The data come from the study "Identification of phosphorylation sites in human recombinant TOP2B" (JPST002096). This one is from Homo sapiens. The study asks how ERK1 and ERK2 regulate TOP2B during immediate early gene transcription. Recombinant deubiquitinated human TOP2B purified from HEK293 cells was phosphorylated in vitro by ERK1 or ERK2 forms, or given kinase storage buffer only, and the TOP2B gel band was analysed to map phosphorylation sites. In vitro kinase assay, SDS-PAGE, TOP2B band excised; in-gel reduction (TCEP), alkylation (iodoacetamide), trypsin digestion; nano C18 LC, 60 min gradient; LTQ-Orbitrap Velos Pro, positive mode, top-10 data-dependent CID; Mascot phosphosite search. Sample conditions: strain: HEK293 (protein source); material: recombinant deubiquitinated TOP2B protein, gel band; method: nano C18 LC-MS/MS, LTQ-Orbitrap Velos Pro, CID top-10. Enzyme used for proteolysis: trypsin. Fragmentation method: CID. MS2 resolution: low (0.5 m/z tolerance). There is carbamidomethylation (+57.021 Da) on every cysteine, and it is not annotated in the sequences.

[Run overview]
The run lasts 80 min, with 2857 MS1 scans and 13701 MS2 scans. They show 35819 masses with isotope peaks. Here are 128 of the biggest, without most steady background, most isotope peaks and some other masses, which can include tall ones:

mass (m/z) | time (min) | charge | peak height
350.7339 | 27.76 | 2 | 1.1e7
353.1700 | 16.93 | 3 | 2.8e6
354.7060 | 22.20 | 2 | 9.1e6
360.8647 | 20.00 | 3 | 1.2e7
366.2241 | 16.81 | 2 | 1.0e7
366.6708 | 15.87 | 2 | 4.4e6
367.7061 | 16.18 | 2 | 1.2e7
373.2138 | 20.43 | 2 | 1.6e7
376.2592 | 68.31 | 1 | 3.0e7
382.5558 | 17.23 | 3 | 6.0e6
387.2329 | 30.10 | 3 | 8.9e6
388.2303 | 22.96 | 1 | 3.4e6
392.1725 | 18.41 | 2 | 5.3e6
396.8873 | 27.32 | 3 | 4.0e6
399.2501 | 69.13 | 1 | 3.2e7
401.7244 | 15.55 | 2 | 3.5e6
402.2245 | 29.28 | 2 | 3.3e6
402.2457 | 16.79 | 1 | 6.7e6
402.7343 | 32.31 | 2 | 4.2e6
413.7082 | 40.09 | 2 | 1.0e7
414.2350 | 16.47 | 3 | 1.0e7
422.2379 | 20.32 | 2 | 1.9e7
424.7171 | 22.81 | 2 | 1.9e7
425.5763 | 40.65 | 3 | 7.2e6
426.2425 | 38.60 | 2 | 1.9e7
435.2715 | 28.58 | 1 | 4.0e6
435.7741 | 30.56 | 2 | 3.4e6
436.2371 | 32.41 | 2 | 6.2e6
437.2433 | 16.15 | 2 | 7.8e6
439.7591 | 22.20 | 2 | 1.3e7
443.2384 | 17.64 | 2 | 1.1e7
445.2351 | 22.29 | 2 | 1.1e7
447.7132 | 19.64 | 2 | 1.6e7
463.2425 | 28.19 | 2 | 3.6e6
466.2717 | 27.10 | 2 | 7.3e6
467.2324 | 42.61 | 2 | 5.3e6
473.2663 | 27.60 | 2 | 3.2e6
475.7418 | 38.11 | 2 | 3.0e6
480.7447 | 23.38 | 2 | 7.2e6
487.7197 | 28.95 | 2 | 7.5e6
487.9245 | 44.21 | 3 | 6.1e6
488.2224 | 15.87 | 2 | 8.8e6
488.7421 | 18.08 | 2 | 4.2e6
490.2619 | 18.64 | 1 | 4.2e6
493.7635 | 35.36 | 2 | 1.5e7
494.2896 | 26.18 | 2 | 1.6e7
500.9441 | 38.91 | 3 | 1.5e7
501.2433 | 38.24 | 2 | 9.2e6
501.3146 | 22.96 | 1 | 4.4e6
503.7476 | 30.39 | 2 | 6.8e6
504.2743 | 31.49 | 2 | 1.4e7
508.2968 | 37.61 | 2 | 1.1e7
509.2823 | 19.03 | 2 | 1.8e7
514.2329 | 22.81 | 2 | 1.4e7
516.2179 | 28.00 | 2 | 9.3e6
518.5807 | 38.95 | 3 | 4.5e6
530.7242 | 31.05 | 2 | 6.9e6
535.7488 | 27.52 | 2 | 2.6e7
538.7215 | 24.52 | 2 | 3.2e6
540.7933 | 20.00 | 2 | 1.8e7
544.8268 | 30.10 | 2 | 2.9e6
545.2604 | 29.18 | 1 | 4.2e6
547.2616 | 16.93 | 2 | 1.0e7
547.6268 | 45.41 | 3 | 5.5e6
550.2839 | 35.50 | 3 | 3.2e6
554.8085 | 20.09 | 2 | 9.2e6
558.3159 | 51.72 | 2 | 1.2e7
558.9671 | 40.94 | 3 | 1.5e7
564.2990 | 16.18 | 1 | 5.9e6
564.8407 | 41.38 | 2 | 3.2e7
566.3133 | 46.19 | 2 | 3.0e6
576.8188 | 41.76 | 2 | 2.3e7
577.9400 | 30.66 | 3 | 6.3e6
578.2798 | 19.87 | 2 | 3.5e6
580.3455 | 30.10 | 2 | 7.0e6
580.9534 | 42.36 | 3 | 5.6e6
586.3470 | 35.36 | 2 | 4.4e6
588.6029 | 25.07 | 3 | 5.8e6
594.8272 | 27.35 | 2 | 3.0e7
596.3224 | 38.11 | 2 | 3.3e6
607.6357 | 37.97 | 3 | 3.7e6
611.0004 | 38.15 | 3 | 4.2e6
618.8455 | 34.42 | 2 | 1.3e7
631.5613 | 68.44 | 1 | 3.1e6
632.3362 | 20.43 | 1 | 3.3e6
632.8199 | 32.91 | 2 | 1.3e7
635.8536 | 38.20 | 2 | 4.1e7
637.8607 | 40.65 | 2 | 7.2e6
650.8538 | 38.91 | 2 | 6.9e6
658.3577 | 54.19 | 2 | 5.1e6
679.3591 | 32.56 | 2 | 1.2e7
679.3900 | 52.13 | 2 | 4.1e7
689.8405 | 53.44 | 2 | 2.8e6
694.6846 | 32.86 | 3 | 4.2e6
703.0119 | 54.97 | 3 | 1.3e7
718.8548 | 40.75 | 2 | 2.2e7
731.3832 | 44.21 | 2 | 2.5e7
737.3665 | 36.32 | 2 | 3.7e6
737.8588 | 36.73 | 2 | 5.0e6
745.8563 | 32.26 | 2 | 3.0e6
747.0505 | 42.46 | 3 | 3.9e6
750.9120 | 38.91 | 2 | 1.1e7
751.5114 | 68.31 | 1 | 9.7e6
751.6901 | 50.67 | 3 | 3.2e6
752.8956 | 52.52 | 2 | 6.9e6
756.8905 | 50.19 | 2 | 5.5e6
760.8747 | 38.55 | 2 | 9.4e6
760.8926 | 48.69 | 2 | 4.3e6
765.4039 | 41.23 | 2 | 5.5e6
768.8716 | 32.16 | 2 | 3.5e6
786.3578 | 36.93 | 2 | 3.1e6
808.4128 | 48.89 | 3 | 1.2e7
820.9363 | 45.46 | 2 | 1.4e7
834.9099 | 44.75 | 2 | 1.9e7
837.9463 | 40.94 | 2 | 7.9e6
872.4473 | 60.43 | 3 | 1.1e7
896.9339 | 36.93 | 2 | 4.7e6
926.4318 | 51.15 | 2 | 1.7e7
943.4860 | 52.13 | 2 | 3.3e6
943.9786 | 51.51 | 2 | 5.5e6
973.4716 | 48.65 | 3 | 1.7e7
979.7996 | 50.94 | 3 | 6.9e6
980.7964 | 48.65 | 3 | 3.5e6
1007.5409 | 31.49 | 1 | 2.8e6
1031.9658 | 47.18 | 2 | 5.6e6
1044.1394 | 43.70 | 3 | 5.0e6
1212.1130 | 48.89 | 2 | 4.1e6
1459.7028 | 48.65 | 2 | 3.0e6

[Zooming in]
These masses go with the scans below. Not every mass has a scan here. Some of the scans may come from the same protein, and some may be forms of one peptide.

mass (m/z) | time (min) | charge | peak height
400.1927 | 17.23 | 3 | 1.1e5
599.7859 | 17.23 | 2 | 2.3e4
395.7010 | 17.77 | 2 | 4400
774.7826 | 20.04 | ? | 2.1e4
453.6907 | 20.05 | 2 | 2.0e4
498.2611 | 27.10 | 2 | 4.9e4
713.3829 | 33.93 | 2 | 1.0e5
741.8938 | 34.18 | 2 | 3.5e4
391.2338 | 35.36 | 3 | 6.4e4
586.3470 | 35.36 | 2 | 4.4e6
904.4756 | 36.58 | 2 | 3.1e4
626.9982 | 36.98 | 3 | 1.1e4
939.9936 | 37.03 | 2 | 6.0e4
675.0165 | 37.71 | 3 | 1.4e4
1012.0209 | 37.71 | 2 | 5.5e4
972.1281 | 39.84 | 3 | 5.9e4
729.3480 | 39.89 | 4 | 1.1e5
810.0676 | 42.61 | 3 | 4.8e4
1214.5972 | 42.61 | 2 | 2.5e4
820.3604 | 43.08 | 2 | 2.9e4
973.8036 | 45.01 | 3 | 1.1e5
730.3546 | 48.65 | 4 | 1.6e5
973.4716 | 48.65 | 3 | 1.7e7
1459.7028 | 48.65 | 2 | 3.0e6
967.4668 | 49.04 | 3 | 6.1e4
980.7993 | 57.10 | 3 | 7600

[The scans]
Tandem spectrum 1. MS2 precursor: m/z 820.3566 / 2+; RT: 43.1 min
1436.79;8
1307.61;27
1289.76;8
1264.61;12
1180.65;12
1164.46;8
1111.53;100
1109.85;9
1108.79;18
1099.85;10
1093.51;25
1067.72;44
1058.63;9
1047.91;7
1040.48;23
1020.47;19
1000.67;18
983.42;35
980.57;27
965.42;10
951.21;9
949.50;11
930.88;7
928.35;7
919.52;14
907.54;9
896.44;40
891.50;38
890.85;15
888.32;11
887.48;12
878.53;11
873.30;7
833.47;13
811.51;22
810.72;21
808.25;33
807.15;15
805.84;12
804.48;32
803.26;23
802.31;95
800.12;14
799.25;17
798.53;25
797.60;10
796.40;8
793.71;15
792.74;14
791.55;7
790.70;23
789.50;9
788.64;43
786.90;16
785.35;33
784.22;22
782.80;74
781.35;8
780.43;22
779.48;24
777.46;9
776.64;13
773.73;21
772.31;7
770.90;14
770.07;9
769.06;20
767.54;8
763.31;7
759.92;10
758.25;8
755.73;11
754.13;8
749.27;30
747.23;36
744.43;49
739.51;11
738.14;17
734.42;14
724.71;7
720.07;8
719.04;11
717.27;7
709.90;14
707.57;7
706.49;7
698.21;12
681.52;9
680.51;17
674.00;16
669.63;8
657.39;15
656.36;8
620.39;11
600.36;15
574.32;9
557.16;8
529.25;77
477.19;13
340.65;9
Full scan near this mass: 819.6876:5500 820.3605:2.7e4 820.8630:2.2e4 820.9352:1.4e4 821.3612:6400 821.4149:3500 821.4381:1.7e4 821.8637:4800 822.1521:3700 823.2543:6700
Peak identities: 529.25 = y6; 600.36 = y7; 620.39 = b5; 657.39 = y8; 744.43 = y9; 749.27 = b6; 811.51 = parent-H2O++; 891.50 = y10; 896.44 = b7; 965.42 = b8-H2O; 983.42 = b8; 1020.47 = y11; 1040.48 = b9; 1093.51 = b10-H2O; 1111.53 = b10; 1264.61 = y13; 1307.61 = b12; 1436.79 = b13
Candidates: {"VEFDEEFSGAPVEGAG": 0.99}
Protein: DNA topoisomerase 2-beta (TOP2B, Q02880)

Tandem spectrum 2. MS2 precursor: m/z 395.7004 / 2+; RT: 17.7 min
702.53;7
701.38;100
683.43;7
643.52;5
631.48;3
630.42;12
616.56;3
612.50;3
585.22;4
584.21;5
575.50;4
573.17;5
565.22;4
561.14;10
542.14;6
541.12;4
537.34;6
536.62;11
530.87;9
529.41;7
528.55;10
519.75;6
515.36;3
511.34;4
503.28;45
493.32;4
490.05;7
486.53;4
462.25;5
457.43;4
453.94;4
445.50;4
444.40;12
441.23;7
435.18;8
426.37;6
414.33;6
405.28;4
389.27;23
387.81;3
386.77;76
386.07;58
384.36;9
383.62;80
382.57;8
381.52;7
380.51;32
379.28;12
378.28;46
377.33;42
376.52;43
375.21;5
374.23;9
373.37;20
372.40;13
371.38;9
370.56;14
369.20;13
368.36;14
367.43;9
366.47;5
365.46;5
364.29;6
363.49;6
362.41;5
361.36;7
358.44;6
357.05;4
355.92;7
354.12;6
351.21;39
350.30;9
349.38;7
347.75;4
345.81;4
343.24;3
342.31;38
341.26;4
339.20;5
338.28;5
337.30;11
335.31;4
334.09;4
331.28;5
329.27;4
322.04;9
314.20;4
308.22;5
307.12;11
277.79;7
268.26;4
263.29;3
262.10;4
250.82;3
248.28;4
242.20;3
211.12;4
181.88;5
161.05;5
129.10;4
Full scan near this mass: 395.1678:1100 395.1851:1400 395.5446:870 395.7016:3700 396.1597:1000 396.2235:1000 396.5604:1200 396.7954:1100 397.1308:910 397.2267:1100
Peak identities: 386.77 = parent-H2O++; 414.33 = b4; 511.34 = b5-H2O; 630.42 = b6; 631.48 = b6 isotope; 683.43 = b7-H2O; 701.38 = b7; 702.53 = b7 isotope
Candidates: {"KGDLDTAA": 0.95}
Protein: DNA topoisomerase 2-beta (TOP2B, Q02880)

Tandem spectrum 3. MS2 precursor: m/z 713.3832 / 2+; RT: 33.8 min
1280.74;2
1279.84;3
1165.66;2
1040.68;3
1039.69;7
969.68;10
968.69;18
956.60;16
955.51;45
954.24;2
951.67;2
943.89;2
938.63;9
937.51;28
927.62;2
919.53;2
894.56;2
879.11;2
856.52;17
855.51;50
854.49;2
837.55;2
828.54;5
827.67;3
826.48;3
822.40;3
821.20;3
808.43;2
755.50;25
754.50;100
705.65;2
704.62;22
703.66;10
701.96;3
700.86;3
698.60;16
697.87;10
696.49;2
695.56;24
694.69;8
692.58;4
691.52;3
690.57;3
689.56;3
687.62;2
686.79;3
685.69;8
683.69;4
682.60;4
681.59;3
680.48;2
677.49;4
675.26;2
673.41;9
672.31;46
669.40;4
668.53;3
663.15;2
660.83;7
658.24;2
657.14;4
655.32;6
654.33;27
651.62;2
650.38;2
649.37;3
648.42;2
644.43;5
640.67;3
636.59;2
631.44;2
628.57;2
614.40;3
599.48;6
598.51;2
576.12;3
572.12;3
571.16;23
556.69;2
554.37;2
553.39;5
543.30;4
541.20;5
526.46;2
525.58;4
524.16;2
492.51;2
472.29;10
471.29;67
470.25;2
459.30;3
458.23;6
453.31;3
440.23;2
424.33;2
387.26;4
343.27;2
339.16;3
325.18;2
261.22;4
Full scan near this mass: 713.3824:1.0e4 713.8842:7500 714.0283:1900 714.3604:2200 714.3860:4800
Peak identities: 261.22 = y2; 387.26 = b4; 440.23 = b5-H2O; 453.31 = y4-H2O; 458.23 = b5; 471.29 = y4; 472.29 = y4 isotope; 543.30 = a6; 571.16 = b6; 572.12 = b6 isotope; 649.37 = y12++; 654.33 = b7-H2O; 655.32 = b7-H2O isotope; 672.31 = b7; 673.41 = b7 isotope; 704.62 = parent-H2O++; 754.50 = y7; 755.50 = y7 isotope; 837.55 = y8-H2O; 855.51 = y8; 937.51 = b10-H2O; 938.63 = b10-H2O isotope; 951.67 = y9-NH3; 955.51 = b10; 956.60 = b10 isotope; 968.69 = y9; 969.68 = y9 isotope; 1039.69 = y10; 1040.68 = y10 isotope; 1165.66 = b12
Candidates: {"AGEEALTPSVPINK": 0.99}
Protein: DNA topoisomerase 2-beta (TOP2B, Q02880)

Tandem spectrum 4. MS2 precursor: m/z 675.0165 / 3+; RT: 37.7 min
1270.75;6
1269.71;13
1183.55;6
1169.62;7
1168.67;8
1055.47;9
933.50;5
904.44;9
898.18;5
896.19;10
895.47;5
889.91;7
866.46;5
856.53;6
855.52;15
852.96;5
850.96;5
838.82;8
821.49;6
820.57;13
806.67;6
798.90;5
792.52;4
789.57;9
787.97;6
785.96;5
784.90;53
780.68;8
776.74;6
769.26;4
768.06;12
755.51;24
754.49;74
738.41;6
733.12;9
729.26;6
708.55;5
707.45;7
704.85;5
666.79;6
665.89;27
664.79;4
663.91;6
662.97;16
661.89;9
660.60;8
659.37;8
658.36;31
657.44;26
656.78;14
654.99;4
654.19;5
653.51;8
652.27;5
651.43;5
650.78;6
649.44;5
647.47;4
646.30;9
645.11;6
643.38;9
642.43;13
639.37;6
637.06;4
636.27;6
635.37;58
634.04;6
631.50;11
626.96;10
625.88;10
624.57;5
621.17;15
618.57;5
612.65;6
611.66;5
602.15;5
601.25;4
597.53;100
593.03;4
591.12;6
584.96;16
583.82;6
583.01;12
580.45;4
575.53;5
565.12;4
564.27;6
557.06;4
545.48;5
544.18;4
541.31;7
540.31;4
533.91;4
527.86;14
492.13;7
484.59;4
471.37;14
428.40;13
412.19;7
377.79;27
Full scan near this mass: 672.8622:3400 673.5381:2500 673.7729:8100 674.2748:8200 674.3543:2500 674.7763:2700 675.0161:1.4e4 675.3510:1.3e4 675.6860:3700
Against scan 3, this peptide measures about 597.28 Da heavier. Recurring here: that scan's y4, y7, y8 and y12++. Moved by the same mass: that scan's b5 to 1055.47 (b12 here), b7 to 1269.71 (b14 here).
Peak identities: 377.79 = y7++; 412.19 = b5; 428.40 = b10++ or y8++; 471.37 = y4; 541.31 = b6; 584.96 = b13++ or y11++; 635.37 = b14++; 649.44 = y12++; 657.44 = y6; 733.12 = y15-H2O++; 754.49 = y7; 755.51 = y7 isotope; 768.06 = b17-H2O++; 855.52 = y8; 856.53 = y8 isotope; 904.44 = y18++; 1055.47 = b12; 1168.67 = y11 or b13; 1269.71 = b14; 1270.75 = b14 isotope
Candidates: {"SGAPVEGAGEEALTPSVPINK": 0.99}
Protein: DNA topoisomerase 2-beta (TOP2B, Q02880)

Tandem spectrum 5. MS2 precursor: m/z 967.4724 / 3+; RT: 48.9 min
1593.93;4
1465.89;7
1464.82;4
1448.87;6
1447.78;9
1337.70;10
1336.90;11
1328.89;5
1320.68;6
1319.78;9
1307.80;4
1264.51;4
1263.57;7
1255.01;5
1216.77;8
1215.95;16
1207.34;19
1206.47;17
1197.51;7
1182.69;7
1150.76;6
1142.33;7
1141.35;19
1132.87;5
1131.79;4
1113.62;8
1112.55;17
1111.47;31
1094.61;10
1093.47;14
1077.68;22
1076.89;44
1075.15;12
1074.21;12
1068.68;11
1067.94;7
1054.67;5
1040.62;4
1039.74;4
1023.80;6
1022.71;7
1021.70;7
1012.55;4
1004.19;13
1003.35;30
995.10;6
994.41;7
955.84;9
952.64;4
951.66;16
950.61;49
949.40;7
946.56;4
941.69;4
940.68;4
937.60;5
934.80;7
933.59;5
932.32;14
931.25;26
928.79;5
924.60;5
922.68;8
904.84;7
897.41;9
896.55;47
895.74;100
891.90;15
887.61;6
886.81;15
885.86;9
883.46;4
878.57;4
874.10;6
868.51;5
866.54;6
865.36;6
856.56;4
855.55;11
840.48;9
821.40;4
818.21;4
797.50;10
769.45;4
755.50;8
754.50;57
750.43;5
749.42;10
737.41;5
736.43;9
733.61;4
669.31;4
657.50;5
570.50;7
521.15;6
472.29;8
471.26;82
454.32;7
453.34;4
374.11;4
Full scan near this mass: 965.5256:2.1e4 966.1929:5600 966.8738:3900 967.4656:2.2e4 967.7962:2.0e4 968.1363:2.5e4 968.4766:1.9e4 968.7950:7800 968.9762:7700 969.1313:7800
Peak identities: none
Candidates: no peptide assigned

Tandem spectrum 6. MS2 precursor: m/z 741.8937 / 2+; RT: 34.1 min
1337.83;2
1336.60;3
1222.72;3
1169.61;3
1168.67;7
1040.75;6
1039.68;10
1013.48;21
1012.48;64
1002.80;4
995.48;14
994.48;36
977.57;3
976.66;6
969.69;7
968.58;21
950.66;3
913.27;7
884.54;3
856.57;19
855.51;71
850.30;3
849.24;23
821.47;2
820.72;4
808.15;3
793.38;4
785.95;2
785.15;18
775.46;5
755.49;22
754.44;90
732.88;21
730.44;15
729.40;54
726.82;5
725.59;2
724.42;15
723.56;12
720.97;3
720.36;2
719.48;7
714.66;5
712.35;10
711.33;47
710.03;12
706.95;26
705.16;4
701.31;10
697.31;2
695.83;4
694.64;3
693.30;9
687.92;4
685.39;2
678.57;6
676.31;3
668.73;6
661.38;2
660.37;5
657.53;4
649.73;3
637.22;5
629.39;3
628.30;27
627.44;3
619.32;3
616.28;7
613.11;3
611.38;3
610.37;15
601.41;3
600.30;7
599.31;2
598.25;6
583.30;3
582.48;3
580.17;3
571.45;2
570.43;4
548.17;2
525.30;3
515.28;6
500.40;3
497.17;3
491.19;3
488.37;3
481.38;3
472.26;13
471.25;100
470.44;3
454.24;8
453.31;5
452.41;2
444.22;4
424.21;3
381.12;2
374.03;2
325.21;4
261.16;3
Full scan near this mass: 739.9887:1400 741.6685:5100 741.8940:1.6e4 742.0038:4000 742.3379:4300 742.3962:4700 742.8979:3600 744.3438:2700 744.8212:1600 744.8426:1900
Compared with scan 3, the neutral mass is about 57.02 Da heavier. Shared peaks include that scan's y2, y4, y7, y8, y9 and y10. Moved by the same mass: that scan's b4 to 444.22 (b5 here), b5 to 515.28 (b6 here), b6 to 628.30 (b7 here), b7 to 729.40 (b8 here), b10 to 1012.48 (b11 here).
Peak identities: 261.16 = y2; 444.22 = b5; 453.31 = y4-H2O; 454.24 = y4-NH3; 471.25 = y4; 472.26 = y4 isotope; 497.17 = b6-H2O; 515.28 = b6; 570.43 = y5; 600.30 = a7; 610.37 = b7-H2O; 611.38 = b7-H2O isotope; 628.30 = b7; 629.39 = b7 isotope; 657.53 = y6; 701.31 = a8; 711.33 = b8-H2O; 712.35 = b8-H2O isotope; 729.40 = b8; 730.44 = b8 isotope; 732.88 = parent-H2O++; 754.44 = y7; 755.49 = y7 isotope; 855.51 = y8; 856.57 = y8 isotope; 950.66 = y9-H2O; 968.58 = y9; 969.69 = y9 isotope; 994.48 = b11-H2O; 995.48 = b11-H2O isotope; 1012.48 = b11; 1013.48 = b11 isotope; 1039.68 = y10; 1040.75 = y10 isotope; 1168.67 = y11; 1169.61 = y11 isotope; 1222.72 = b13
Candidates: {"GAGEEALTPSVPINK": 0.99}
Protein: DNA topoisomerase 2-beta (TOP2B, Q02880)

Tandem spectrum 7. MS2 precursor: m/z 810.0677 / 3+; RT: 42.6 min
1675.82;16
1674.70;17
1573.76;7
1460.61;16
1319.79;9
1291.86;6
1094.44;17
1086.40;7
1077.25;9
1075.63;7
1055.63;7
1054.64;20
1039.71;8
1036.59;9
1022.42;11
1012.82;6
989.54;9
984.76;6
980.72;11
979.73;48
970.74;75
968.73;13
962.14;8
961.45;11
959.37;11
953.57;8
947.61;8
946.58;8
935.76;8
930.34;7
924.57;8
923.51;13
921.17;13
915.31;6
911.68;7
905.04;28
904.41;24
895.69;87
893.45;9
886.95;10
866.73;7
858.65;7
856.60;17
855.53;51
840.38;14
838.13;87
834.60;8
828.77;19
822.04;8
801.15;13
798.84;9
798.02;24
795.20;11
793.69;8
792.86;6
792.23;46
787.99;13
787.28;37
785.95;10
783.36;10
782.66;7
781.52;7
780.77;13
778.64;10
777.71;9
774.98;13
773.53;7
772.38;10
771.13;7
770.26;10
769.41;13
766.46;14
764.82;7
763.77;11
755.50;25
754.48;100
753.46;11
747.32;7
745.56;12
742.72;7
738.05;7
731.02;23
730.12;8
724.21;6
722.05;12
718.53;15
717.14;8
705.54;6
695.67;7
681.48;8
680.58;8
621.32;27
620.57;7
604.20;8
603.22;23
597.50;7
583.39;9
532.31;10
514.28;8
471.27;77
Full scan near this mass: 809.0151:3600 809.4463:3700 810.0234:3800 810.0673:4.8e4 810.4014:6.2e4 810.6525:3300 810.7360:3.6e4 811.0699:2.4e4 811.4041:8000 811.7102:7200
Relative to scan 4, the neutral mass is about 405.15 Da heavier. Shared peaks include that scan's y4, y7, y8 and y18++. Shifted by that mass, divided by the ion's charge: that scan's b6 to 946.58 (b9 here), b12 to 1460.61 (b15 here), b14 to 1674.70 (b17 here), b14++ to 838.13 (b17++ here).
Peak identities: 471.27 = y4; 532.31 = b5-H2O; 603.22 = b6-H2O; 604.20 = b6-H2O isotope; 621.32 = b6; 722.05 = b15-H2O++; 731.02 = b15++; 754.48 = y7; 755.50 = y7 isotope; 787.28 = b16++; 838.13 = b17++; 855.53 = y8; 856.60 = y8 isotope; 895.69 = y18-H2O++; 904.41 = y18++; 921.17 = b19-H2O++; 946.58 = b9; 968.73 = y20++ or y9; 970.74 = b20-H2O++; 979.73 = b20++; 1039.71 = y10; 1075.63 = b22-H2O++; 1460.61 = b15; 1573.76 = b16; 1674.70 = b17; 1675.82 = b17 isotope
Candidates: {"EEFSGAPVEGAGEEALTPSVPINK": 0.90}
Protein: DNA topoisomerase 2-beta (TOP2B, Q02880)

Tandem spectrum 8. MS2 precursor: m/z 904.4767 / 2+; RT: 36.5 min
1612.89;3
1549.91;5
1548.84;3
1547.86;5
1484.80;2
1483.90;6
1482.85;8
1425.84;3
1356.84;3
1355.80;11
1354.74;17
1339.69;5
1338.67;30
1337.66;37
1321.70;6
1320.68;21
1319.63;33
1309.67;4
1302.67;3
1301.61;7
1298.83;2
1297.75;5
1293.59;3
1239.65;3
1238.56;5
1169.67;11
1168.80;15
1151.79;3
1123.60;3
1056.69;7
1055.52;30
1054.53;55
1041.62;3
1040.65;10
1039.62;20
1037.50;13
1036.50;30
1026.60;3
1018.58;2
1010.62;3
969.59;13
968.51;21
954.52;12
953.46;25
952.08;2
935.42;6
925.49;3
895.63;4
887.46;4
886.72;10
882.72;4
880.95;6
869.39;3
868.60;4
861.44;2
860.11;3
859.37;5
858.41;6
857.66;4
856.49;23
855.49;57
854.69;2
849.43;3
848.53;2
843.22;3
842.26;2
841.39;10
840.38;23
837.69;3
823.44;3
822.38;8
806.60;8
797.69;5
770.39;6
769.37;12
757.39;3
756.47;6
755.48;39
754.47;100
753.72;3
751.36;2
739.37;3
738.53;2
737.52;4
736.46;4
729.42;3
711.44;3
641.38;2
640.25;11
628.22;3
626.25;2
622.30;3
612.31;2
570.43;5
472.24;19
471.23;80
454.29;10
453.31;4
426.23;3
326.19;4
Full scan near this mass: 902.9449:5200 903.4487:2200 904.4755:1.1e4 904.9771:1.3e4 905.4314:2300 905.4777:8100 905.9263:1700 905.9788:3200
Compared with scan 4, this peptide measures about 215.09 Da lighter. Recurring here: that scan's y4, y7 and y8. Moved by the same mass: that scan's b6 to 326.19 (b3 here), b12 to 840.38 (b9 here), b14 to 1054.53 (b11 here).
Peak identities: 326.19 = b3; 426.23 = a5; 453.31 = y4-H2O; 454.29 = b5 or y4-NH3; 471.23 = y4; 472.24 = y4 isotope; 570.43 = y5; 612.31 = a7; 622.30 = b7-H2O; 640.25 = b7; 641.38 = b7 isotope; 736.46 = y7-H2O; 751.36 = b8-H2O; 754.47 = y7; 755.48 = y7 isotope; 769.37 = b8; 770.39 = b8 isotope; 806.60 = y16++; 822.38 = b9-H2O; 823.44 = b9-H2O isotope; 840.38 = b9; 841.39 = b9 isotope; 855.49 = y8; 856.49 = y8 isotope; 925.49 = a10; 935.42 = b10-H2O; 953.46 = b10; 954.52 = b10 isotope; 968.51 = y9; 969.59 = y9 isotope; 1036.50 = b11-H2O; 1037.50 = b11-H2O isotope; 1039.62 = y10; 1040.65 = y10 isotope; 1054.53 = b11; 1055.52 = b11 isotope; 1123.60 = a12; 1168.80 = y11; 1169.67 = y11 isotope; 1238.56 = b13; 1239.65 = b13 isotope; 1297.75 = y12; 1298.83 = y12 isotope; 1309.67 = a14; 1319.63 = b14-H2O; 1320.68 = b14-H2O isotope; 1337.66 = b14; 1338.67 = b14 isotope; 1354.74 = y13; 1355.80 = y13 isotope; 1425.84 = y14; 1482.85 = y15; 1483.90 = y15 isotope; 1547.86 = b16; 1548.84 = b16 isotope
Candidates: {"PVEGAGEEALTPSVPINK": 0.99}
Protein: DNA topoisomerase 2-beta (TOP2B, Q02880)

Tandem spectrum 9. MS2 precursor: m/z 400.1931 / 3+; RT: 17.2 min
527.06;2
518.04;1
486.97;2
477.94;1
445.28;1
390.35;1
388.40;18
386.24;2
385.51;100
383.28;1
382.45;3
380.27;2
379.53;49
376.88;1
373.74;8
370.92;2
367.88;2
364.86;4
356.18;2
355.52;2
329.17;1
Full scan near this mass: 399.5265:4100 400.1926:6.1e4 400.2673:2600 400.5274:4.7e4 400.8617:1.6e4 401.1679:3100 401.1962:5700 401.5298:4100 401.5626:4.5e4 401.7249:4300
Peak identities: 355.52 = b6++; 385.51 = y7++; 388.40 = y4
Candidates: {"KKGDLDTAAVK with an iron(III) ion in place of three protons (+52.911 Da) (unlocalised)": 0.90}
Protein: DNA topoisomerase 2-beta (TOP2B, Q02880)

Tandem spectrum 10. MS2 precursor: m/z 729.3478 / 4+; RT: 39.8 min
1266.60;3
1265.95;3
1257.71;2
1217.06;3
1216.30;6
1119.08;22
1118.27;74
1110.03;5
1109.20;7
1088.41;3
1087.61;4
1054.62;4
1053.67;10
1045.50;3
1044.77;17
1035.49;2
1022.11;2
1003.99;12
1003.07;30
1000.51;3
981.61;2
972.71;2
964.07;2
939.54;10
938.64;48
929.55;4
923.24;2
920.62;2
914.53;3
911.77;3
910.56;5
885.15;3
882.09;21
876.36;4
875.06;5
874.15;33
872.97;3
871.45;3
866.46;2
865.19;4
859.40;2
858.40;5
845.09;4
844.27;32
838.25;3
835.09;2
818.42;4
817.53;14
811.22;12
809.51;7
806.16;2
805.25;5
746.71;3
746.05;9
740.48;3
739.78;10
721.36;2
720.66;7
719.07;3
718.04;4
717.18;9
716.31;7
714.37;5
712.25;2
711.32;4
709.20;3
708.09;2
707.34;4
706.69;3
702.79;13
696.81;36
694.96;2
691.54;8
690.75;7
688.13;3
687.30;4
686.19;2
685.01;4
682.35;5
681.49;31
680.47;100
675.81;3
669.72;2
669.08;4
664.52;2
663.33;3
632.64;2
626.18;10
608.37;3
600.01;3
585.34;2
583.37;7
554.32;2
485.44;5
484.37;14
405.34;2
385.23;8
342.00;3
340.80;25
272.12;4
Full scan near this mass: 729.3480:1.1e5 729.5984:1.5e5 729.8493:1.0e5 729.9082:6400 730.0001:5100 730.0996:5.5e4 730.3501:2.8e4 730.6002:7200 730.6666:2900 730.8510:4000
Peak identities: 272.12 = y2; 340.80 = y6++; 385.23 = y3; 484.37 = y4; 485.44 = y4 isotope; 554.32 = b4; 583.37 = y5; 626.18 = b16+++; 680.47 = y6; 681.49 = y6 isotope; 702.79 = b18+++; 746.05 = b19+++; 809.51 = y7; 811.22 = b21+++; 817.53 = b14++; 844.27 = b22+++; 871.45 = b7; 874.15 = b15++; 882.09 = b23+++ or y23+++; 910.56 = y8; 938.64 = b16++; 1000.51 = b8; 1003.07 = b17++; 1053.67 = b18++; 1087.61 = b9; 1118.27 = b19++
Candidates: {"RNPWSDDESKSESDLEETEPVVIPR": 0.99}
Protein: DNA topoisomerase 2-beta (TOP2B, Q02880)

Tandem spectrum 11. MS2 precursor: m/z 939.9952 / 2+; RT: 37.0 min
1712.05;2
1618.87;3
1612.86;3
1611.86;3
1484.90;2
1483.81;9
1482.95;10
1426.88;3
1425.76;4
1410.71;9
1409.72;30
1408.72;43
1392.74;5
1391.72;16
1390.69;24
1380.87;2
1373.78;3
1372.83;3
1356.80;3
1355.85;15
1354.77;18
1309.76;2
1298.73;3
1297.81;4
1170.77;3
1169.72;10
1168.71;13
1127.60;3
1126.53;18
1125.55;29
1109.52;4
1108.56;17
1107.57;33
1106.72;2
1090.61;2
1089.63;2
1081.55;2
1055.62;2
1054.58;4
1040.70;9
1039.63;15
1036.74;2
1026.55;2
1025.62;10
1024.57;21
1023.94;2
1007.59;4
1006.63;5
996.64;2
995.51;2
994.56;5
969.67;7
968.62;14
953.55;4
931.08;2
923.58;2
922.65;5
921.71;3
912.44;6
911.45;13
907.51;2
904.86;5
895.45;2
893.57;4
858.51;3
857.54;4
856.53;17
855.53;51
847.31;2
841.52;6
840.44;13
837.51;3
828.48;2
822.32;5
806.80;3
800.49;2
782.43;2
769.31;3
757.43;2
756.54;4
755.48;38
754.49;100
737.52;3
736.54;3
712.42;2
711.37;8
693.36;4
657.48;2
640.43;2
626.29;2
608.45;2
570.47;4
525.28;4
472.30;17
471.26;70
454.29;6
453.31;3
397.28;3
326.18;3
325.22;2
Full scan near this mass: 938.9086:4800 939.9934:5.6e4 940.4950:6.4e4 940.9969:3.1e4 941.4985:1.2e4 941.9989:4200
Compared with scan 8, the neutral mass is about 71.04 Da heavier. The peaks in common include scan 8's y8, y9, y10, y11, y12, y13, y14 and y15. Moved by the same mass: that scan's b3 to 397.28 (b4 here), b7 to 711.37 (b8 here), b8 to 840.44 (b9 here), b9 to 911.45 (b10 here), b10 to 1024.57 (b11 here).
Peak identities: 397.28 = b4; 453.31 = y4-H2O; 471.26 = y4; 472.30 = y4 isotope; 525.28 = b6; 570.47 = y5; 657.48 = y6; 693.36 = b8-H2O; 711.37 = b8; 712.42 = b8 isotope; 736.54 = y7-H2O; 737.52 = y7-NH3; 754.49 = y7; 755.48 = y7 isotope; 822.32 = b9-H2O; 837.51 = y8-H2O; 840.44 = b9; 841.52 = b9 isotope; 855.53 = y8; 856.53 = y8 isotope; 893.57 = b10-H2O; 911.45 = b10; 912.44 = b10 isotope; 931.08 = parent-H2O++; 968.62 = y9; 969.67 = y9 isotope; 1006.63 = b11-H2O; 1007.59 = b11-H2O isotope; 1024.57 = b11; 1025.62 = b11 isotope; 1039.63 = y10; 1040.70 = y10 isotope; 1107.57 = b12-H2O; 1108.56 = b12-H2O isotope; 1125.55 = b12; 1126.53 = b12 isotope; 1168.71 = y11; 1169.72 = y11 isotope; 1297.81 = y12; 1298.73 = y12 isotope; 1309.76 = b14; 1354.77 = y13; 1355.85 = y13 isotope; 1390.69 = b15-H2O; 1391.72 = b15-H2O isotope; 1408.72 = b15; 1409.72 = b15 isotope; 1425.76 = y14; 1426.88 = y14 isotope; 1482.95 = y15; 1483.81 = y15 isotope; 1611.86 = y16; 1612.86 = y16 isotope; 1618.87 = b17
Candidates: {"APVEGAGEEALTPSVPINK": 0.99}
Protein: DNA topoisomerase 2-beta (TOP2B, Q02880)

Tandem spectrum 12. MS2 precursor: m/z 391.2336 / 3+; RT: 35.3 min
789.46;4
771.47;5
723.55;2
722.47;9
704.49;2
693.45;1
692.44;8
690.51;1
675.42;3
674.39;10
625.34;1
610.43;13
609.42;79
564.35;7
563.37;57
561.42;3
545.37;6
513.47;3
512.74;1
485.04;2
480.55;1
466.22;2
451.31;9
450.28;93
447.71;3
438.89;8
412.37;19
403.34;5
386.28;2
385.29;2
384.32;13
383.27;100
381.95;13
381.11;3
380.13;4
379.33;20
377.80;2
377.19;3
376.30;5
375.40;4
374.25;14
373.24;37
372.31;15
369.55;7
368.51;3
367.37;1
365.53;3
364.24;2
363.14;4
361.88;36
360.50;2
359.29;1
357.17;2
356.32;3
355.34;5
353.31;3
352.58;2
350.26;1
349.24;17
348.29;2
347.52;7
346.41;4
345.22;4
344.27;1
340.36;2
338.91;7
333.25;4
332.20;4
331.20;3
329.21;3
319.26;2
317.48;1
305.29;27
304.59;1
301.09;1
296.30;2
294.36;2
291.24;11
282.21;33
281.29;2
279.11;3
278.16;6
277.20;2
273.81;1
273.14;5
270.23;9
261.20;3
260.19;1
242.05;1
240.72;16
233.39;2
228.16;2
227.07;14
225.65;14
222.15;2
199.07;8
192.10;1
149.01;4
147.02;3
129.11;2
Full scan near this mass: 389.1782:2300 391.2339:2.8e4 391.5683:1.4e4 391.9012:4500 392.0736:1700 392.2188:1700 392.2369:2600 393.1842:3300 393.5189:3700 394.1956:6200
Peak identities: 225.65 = y4++; 240.72 = b4++; 261.20 = y2-NH3; 270.23 = b2; 278.16 = y2; 282.21 = y5++; 305.29 = b5++; 331.20 = y3-H2O; 332.20 = y3-NH3; 349.24 = y3; 350.26 = y3 isotope; 355.34 = a3; 361.88 = b6++; 383.27 = b3; 384.32 = b3 isotope; 412.37 = b7++; 438.89 = b8-H2O++; 450.28 = y4; 451.31 = y4 isotope; 513.47 = b9++; 563.37 = y5; 564.35 = y5 isotope; 609.42 = b5; 610.43 = b5 isotope; 674.39 = y6-H2O; 675.42 = y6-H2O isotope; 692.44 = y6; 693.45 = y6 isotope; 722.47 = b6; 723.55 = b6 isotope; 789.46 = y7
Candidates: {"RIIPEITAMK": 0.99}
Protein: DNA topoisomerase 2-beta (TOP2B, Q02880)

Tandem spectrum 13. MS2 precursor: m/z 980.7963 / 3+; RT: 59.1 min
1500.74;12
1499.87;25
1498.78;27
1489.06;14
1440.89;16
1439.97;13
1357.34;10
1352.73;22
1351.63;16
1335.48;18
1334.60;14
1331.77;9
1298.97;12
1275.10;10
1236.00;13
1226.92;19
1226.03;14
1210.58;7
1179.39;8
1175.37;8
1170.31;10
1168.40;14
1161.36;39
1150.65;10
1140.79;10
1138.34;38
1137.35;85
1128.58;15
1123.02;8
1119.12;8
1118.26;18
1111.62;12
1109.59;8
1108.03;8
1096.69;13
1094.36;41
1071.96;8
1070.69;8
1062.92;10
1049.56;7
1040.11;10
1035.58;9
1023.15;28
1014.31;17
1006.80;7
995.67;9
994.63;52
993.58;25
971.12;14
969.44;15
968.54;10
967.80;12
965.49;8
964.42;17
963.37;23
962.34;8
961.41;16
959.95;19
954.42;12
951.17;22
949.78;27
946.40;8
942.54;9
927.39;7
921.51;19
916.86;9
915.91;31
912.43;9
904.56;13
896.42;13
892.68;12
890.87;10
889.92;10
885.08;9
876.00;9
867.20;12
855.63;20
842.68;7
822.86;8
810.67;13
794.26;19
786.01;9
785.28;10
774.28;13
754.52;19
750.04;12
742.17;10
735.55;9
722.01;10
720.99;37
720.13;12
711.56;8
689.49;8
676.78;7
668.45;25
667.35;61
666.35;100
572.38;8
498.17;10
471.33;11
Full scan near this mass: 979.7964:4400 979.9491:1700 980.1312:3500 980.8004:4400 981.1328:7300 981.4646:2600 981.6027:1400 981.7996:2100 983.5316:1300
Peak identities: 471.33 = y4; 742.17 = y15++; 754.52 = y7; 855.63 = y8; 867.20 = y17++; 896.42 = b7; 915.91 = y18++; 951.17 = y19++; 968.54 = y9; 1023.15 = y21++; 1094.36 = b21++; 1096.69 = y22++; 1111.62 = b10; 1150.65 = y11-H2O; 1161.36 = y23++
Candidates: {"VEFDEEFSGAPVEGAGEEALTPSVPINK + a sodium ion in place of a proton (+21.982 Da) (site open)": 0.40}
Protein: DNA topoisomerase 2-beta (TOP2B, Q02880), if the peptide is right

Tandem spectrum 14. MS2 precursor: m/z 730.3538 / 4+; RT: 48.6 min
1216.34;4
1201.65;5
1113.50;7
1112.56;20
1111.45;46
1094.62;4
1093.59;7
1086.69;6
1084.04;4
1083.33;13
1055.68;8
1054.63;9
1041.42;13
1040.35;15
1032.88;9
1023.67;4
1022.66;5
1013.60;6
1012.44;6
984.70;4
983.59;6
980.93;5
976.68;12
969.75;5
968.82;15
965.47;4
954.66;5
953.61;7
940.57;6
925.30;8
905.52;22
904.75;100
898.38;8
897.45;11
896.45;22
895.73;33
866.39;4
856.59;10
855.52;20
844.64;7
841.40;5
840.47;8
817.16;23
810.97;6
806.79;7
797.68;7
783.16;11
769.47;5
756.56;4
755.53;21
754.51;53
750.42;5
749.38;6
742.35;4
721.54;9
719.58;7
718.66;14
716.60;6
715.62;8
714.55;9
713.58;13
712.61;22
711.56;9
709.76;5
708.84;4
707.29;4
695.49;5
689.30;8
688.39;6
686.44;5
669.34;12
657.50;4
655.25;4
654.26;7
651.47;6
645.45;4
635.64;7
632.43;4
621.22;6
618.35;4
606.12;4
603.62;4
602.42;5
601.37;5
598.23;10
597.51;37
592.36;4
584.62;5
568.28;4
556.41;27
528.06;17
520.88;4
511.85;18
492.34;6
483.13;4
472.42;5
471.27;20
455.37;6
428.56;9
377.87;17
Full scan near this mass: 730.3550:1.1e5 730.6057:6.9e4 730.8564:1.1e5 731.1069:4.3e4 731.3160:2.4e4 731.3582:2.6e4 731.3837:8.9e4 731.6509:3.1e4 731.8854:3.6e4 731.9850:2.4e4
Against scan 7, this peptide measures about 490.20 Da heavier. The peaks in common include scan 7's y4, y7, y8 and y18++. Shifted by that mass, divided by the ion's charge: scan 7's b6 to 1111.45 (b10 here), b16++ to 1032.88 (b20++ here), b17++ to 1083.33 (b21++ here).
Peak identities: 377.87 = y7++; 428.56 = y8++; 471.27 = y4; 472.42 = y4 isotope; 657.50 = y6; 749.38 = b6; 754.51 = y7; 755.53 = y7 isotope; 783.16 = b15++; 855.52 = y8; 856.59 = y8 isotope; 895.73 = y18-H2O++; 896.45 = b7; 897.45 = b7 isotope; 904.75 = y18++; 968.82 = y20++ or y9; 1032.88 = b20++; 1040.35 = b9; 1083.33 = b21++; 1111.45 = b10; 1112.56 = b10 isotope
Candidates: {"VEFDEEFSGAPVEGAGEEALTPSVPINK": 0.99}
Protein: DNA topoisomerase 2-beta (TOP2B, Q02880)

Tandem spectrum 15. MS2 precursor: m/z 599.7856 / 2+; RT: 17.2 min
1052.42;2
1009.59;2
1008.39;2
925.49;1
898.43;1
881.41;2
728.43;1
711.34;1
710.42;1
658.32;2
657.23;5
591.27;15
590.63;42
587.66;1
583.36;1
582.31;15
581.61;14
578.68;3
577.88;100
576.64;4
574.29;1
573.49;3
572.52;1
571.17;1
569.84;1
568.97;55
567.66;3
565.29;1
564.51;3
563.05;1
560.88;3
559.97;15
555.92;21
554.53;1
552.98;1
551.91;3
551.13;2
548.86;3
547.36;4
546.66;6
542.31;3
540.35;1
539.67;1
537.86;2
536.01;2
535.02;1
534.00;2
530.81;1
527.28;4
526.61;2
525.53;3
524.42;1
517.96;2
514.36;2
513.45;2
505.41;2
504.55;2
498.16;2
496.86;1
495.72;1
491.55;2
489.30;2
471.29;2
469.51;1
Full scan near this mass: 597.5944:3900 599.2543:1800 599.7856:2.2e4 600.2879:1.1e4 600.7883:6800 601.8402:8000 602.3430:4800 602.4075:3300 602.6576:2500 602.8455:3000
Peak identities: none
Candidates: unknown

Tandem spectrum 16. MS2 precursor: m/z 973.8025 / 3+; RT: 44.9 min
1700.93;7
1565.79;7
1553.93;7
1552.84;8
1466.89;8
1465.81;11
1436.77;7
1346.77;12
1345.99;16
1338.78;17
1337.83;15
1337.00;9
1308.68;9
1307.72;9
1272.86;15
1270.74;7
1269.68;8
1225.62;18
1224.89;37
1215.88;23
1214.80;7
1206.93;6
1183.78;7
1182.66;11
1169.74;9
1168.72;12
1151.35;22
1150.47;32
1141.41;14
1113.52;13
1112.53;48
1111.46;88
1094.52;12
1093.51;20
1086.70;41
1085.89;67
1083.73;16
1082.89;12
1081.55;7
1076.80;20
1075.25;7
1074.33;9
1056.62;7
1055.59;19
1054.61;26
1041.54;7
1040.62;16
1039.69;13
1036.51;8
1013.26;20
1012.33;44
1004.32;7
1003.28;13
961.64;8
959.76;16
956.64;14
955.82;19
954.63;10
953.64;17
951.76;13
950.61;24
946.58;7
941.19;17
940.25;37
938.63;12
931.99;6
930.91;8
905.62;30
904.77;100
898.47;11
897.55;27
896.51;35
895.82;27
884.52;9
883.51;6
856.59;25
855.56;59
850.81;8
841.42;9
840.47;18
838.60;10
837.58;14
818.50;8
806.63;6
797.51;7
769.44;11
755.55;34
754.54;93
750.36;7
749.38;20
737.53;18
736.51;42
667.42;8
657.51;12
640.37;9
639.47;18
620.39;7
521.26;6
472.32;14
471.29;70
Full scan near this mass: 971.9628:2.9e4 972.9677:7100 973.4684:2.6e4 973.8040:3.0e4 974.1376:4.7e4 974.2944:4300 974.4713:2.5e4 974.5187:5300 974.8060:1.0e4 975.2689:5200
Peak identities: 471.29 = y4; 472.32 = y4 isotope; 620.39 = b5; 639.47 = y6-H2O; 640.37 = y6-H2O isotope; 657.51 = y6; 736.51 = y7-H2O; 737.53 = y7-H2O isotope; 749.38 = b6; 750.36 = b6 isotope; 754.54 = y7; 755.55 = y7 isotope; 797.51 = y16-H2O++; 806.63 = y16++; 837.58 = y8-H2O; 855.56 = y8; 856.59 = y8 isotope; 896.51 = b7; 904.77 = y18++; 940.25 = y19++; 950.61 = y9-H2O; 951.76 = y9-H2O isotope; 1012.33 = y21++; 1039.69 = y10; 1040.62 = b9; 1041.54 = b9 isotope; 1082.89 = b21++; 1085.89 = y22++; 1093.51 = b10-H2O; 1094.52 = b10-H2O isotope; 1111.46 = b10; 1112.53 = b10 isotope; 1150.47 = y23++; 1168.72 = y11; 1169.74 = y11 isotope; 1214.80 = y24++; 1224.89 = b24++; 1307.72 = b12; 1308.68 = b12 isotope; 1345.99 = y26++; 1436.77 = b13
Candidates: {"VEFDEEFSGAPVEGAGEEALTPSVPINK picked at isotope +1": 0.25}
Protein: DNA topoisomerase 2-beta (TOP2B, Q02880), if the peptide is right

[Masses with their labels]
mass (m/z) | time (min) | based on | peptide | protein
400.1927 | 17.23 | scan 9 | KKGDLDTAAVK plus an iron(III) ion in place of three protons (+52.911 Da), site not determined | TOP2B
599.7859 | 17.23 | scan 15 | unknown | -
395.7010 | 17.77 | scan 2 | KGDLDTAA | TOP2B
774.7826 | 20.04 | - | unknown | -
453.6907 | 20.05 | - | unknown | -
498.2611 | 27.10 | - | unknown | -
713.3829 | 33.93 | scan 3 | AGEEALTPSVPINK | TOP2B
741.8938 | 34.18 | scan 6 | GAGEEALTPSVPINK | TOP2B
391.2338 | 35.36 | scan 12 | RIIPEITAMK | TOP2B
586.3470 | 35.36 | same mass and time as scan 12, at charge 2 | RIIPEITAMK | TOP2B
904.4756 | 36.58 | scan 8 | PVEGAGEEALTPSVPINK | TOP2B
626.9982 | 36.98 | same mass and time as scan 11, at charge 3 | APVEGAGEEALTPSVPINK | TOP2B
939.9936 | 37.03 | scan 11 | APVEGAGEEALTPSVPINK | TOP2B
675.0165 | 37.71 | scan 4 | SGAPVEGAGEEALTPSVPINK | TOP2B
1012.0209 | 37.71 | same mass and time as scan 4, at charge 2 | SGAPVEGAGEEALTPSVPINK | TOP2B
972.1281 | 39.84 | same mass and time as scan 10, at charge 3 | RNPWSDDESKSESDLEETEPVVIPR | TOP2B
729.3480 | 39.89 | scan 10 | RNPWSDDESKSESDLEETEPVVIPR | TOP2B
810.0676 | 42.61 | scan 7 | EEFSGAPVEGAGEEALTPSVPINK | TOP2B
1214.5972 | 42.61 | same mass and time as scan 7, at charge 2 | EEFSGAPVEGAGEEALTPSVPINK | TOP2B
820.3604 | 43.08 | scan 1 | VEFDEEFSGAPVEGAG | TOP2B
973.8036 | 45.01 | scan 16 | VEFDEEFSGAPVEGAGEEALTPSVPINK picked at isotope +1 (only a guess) | TOP2B, if the peptide is right
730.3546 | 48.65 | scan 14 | VEFDEEFSGAPVEGAGEEALTPSVPINK | TOP2B
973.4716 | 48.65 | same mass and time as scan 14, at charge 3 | VEFDEEFSGAPVEGAGEEALTPSVPINK | TOP2B
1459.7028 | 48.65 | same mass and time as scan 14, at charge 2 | VEFDEEFSGAPVEGAGEEALTPSVPINK | TOP2B
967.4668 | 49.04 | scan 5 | unknown | -
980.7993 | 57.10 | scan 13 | VEFDEEFSGAPVEGAGEEALTPSVPINK, carrying a sodium ion in place of a proton (+21.982 Da) at an undetermined site (only a guess) | TOP2B, if the peptide is right

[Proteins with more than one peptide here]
- Scans 1, 2, 3, 4, 6, 7, 8, 9, 10, 11, 12 and 14: 12 peptides of DNA topoisomerase 2-beta (TOP2B, Q02880). These scans cover residues 1241-1250, 1261-1299 and 1332-1356 of its 1626 residues. Scans 13 and 16 may belong here too.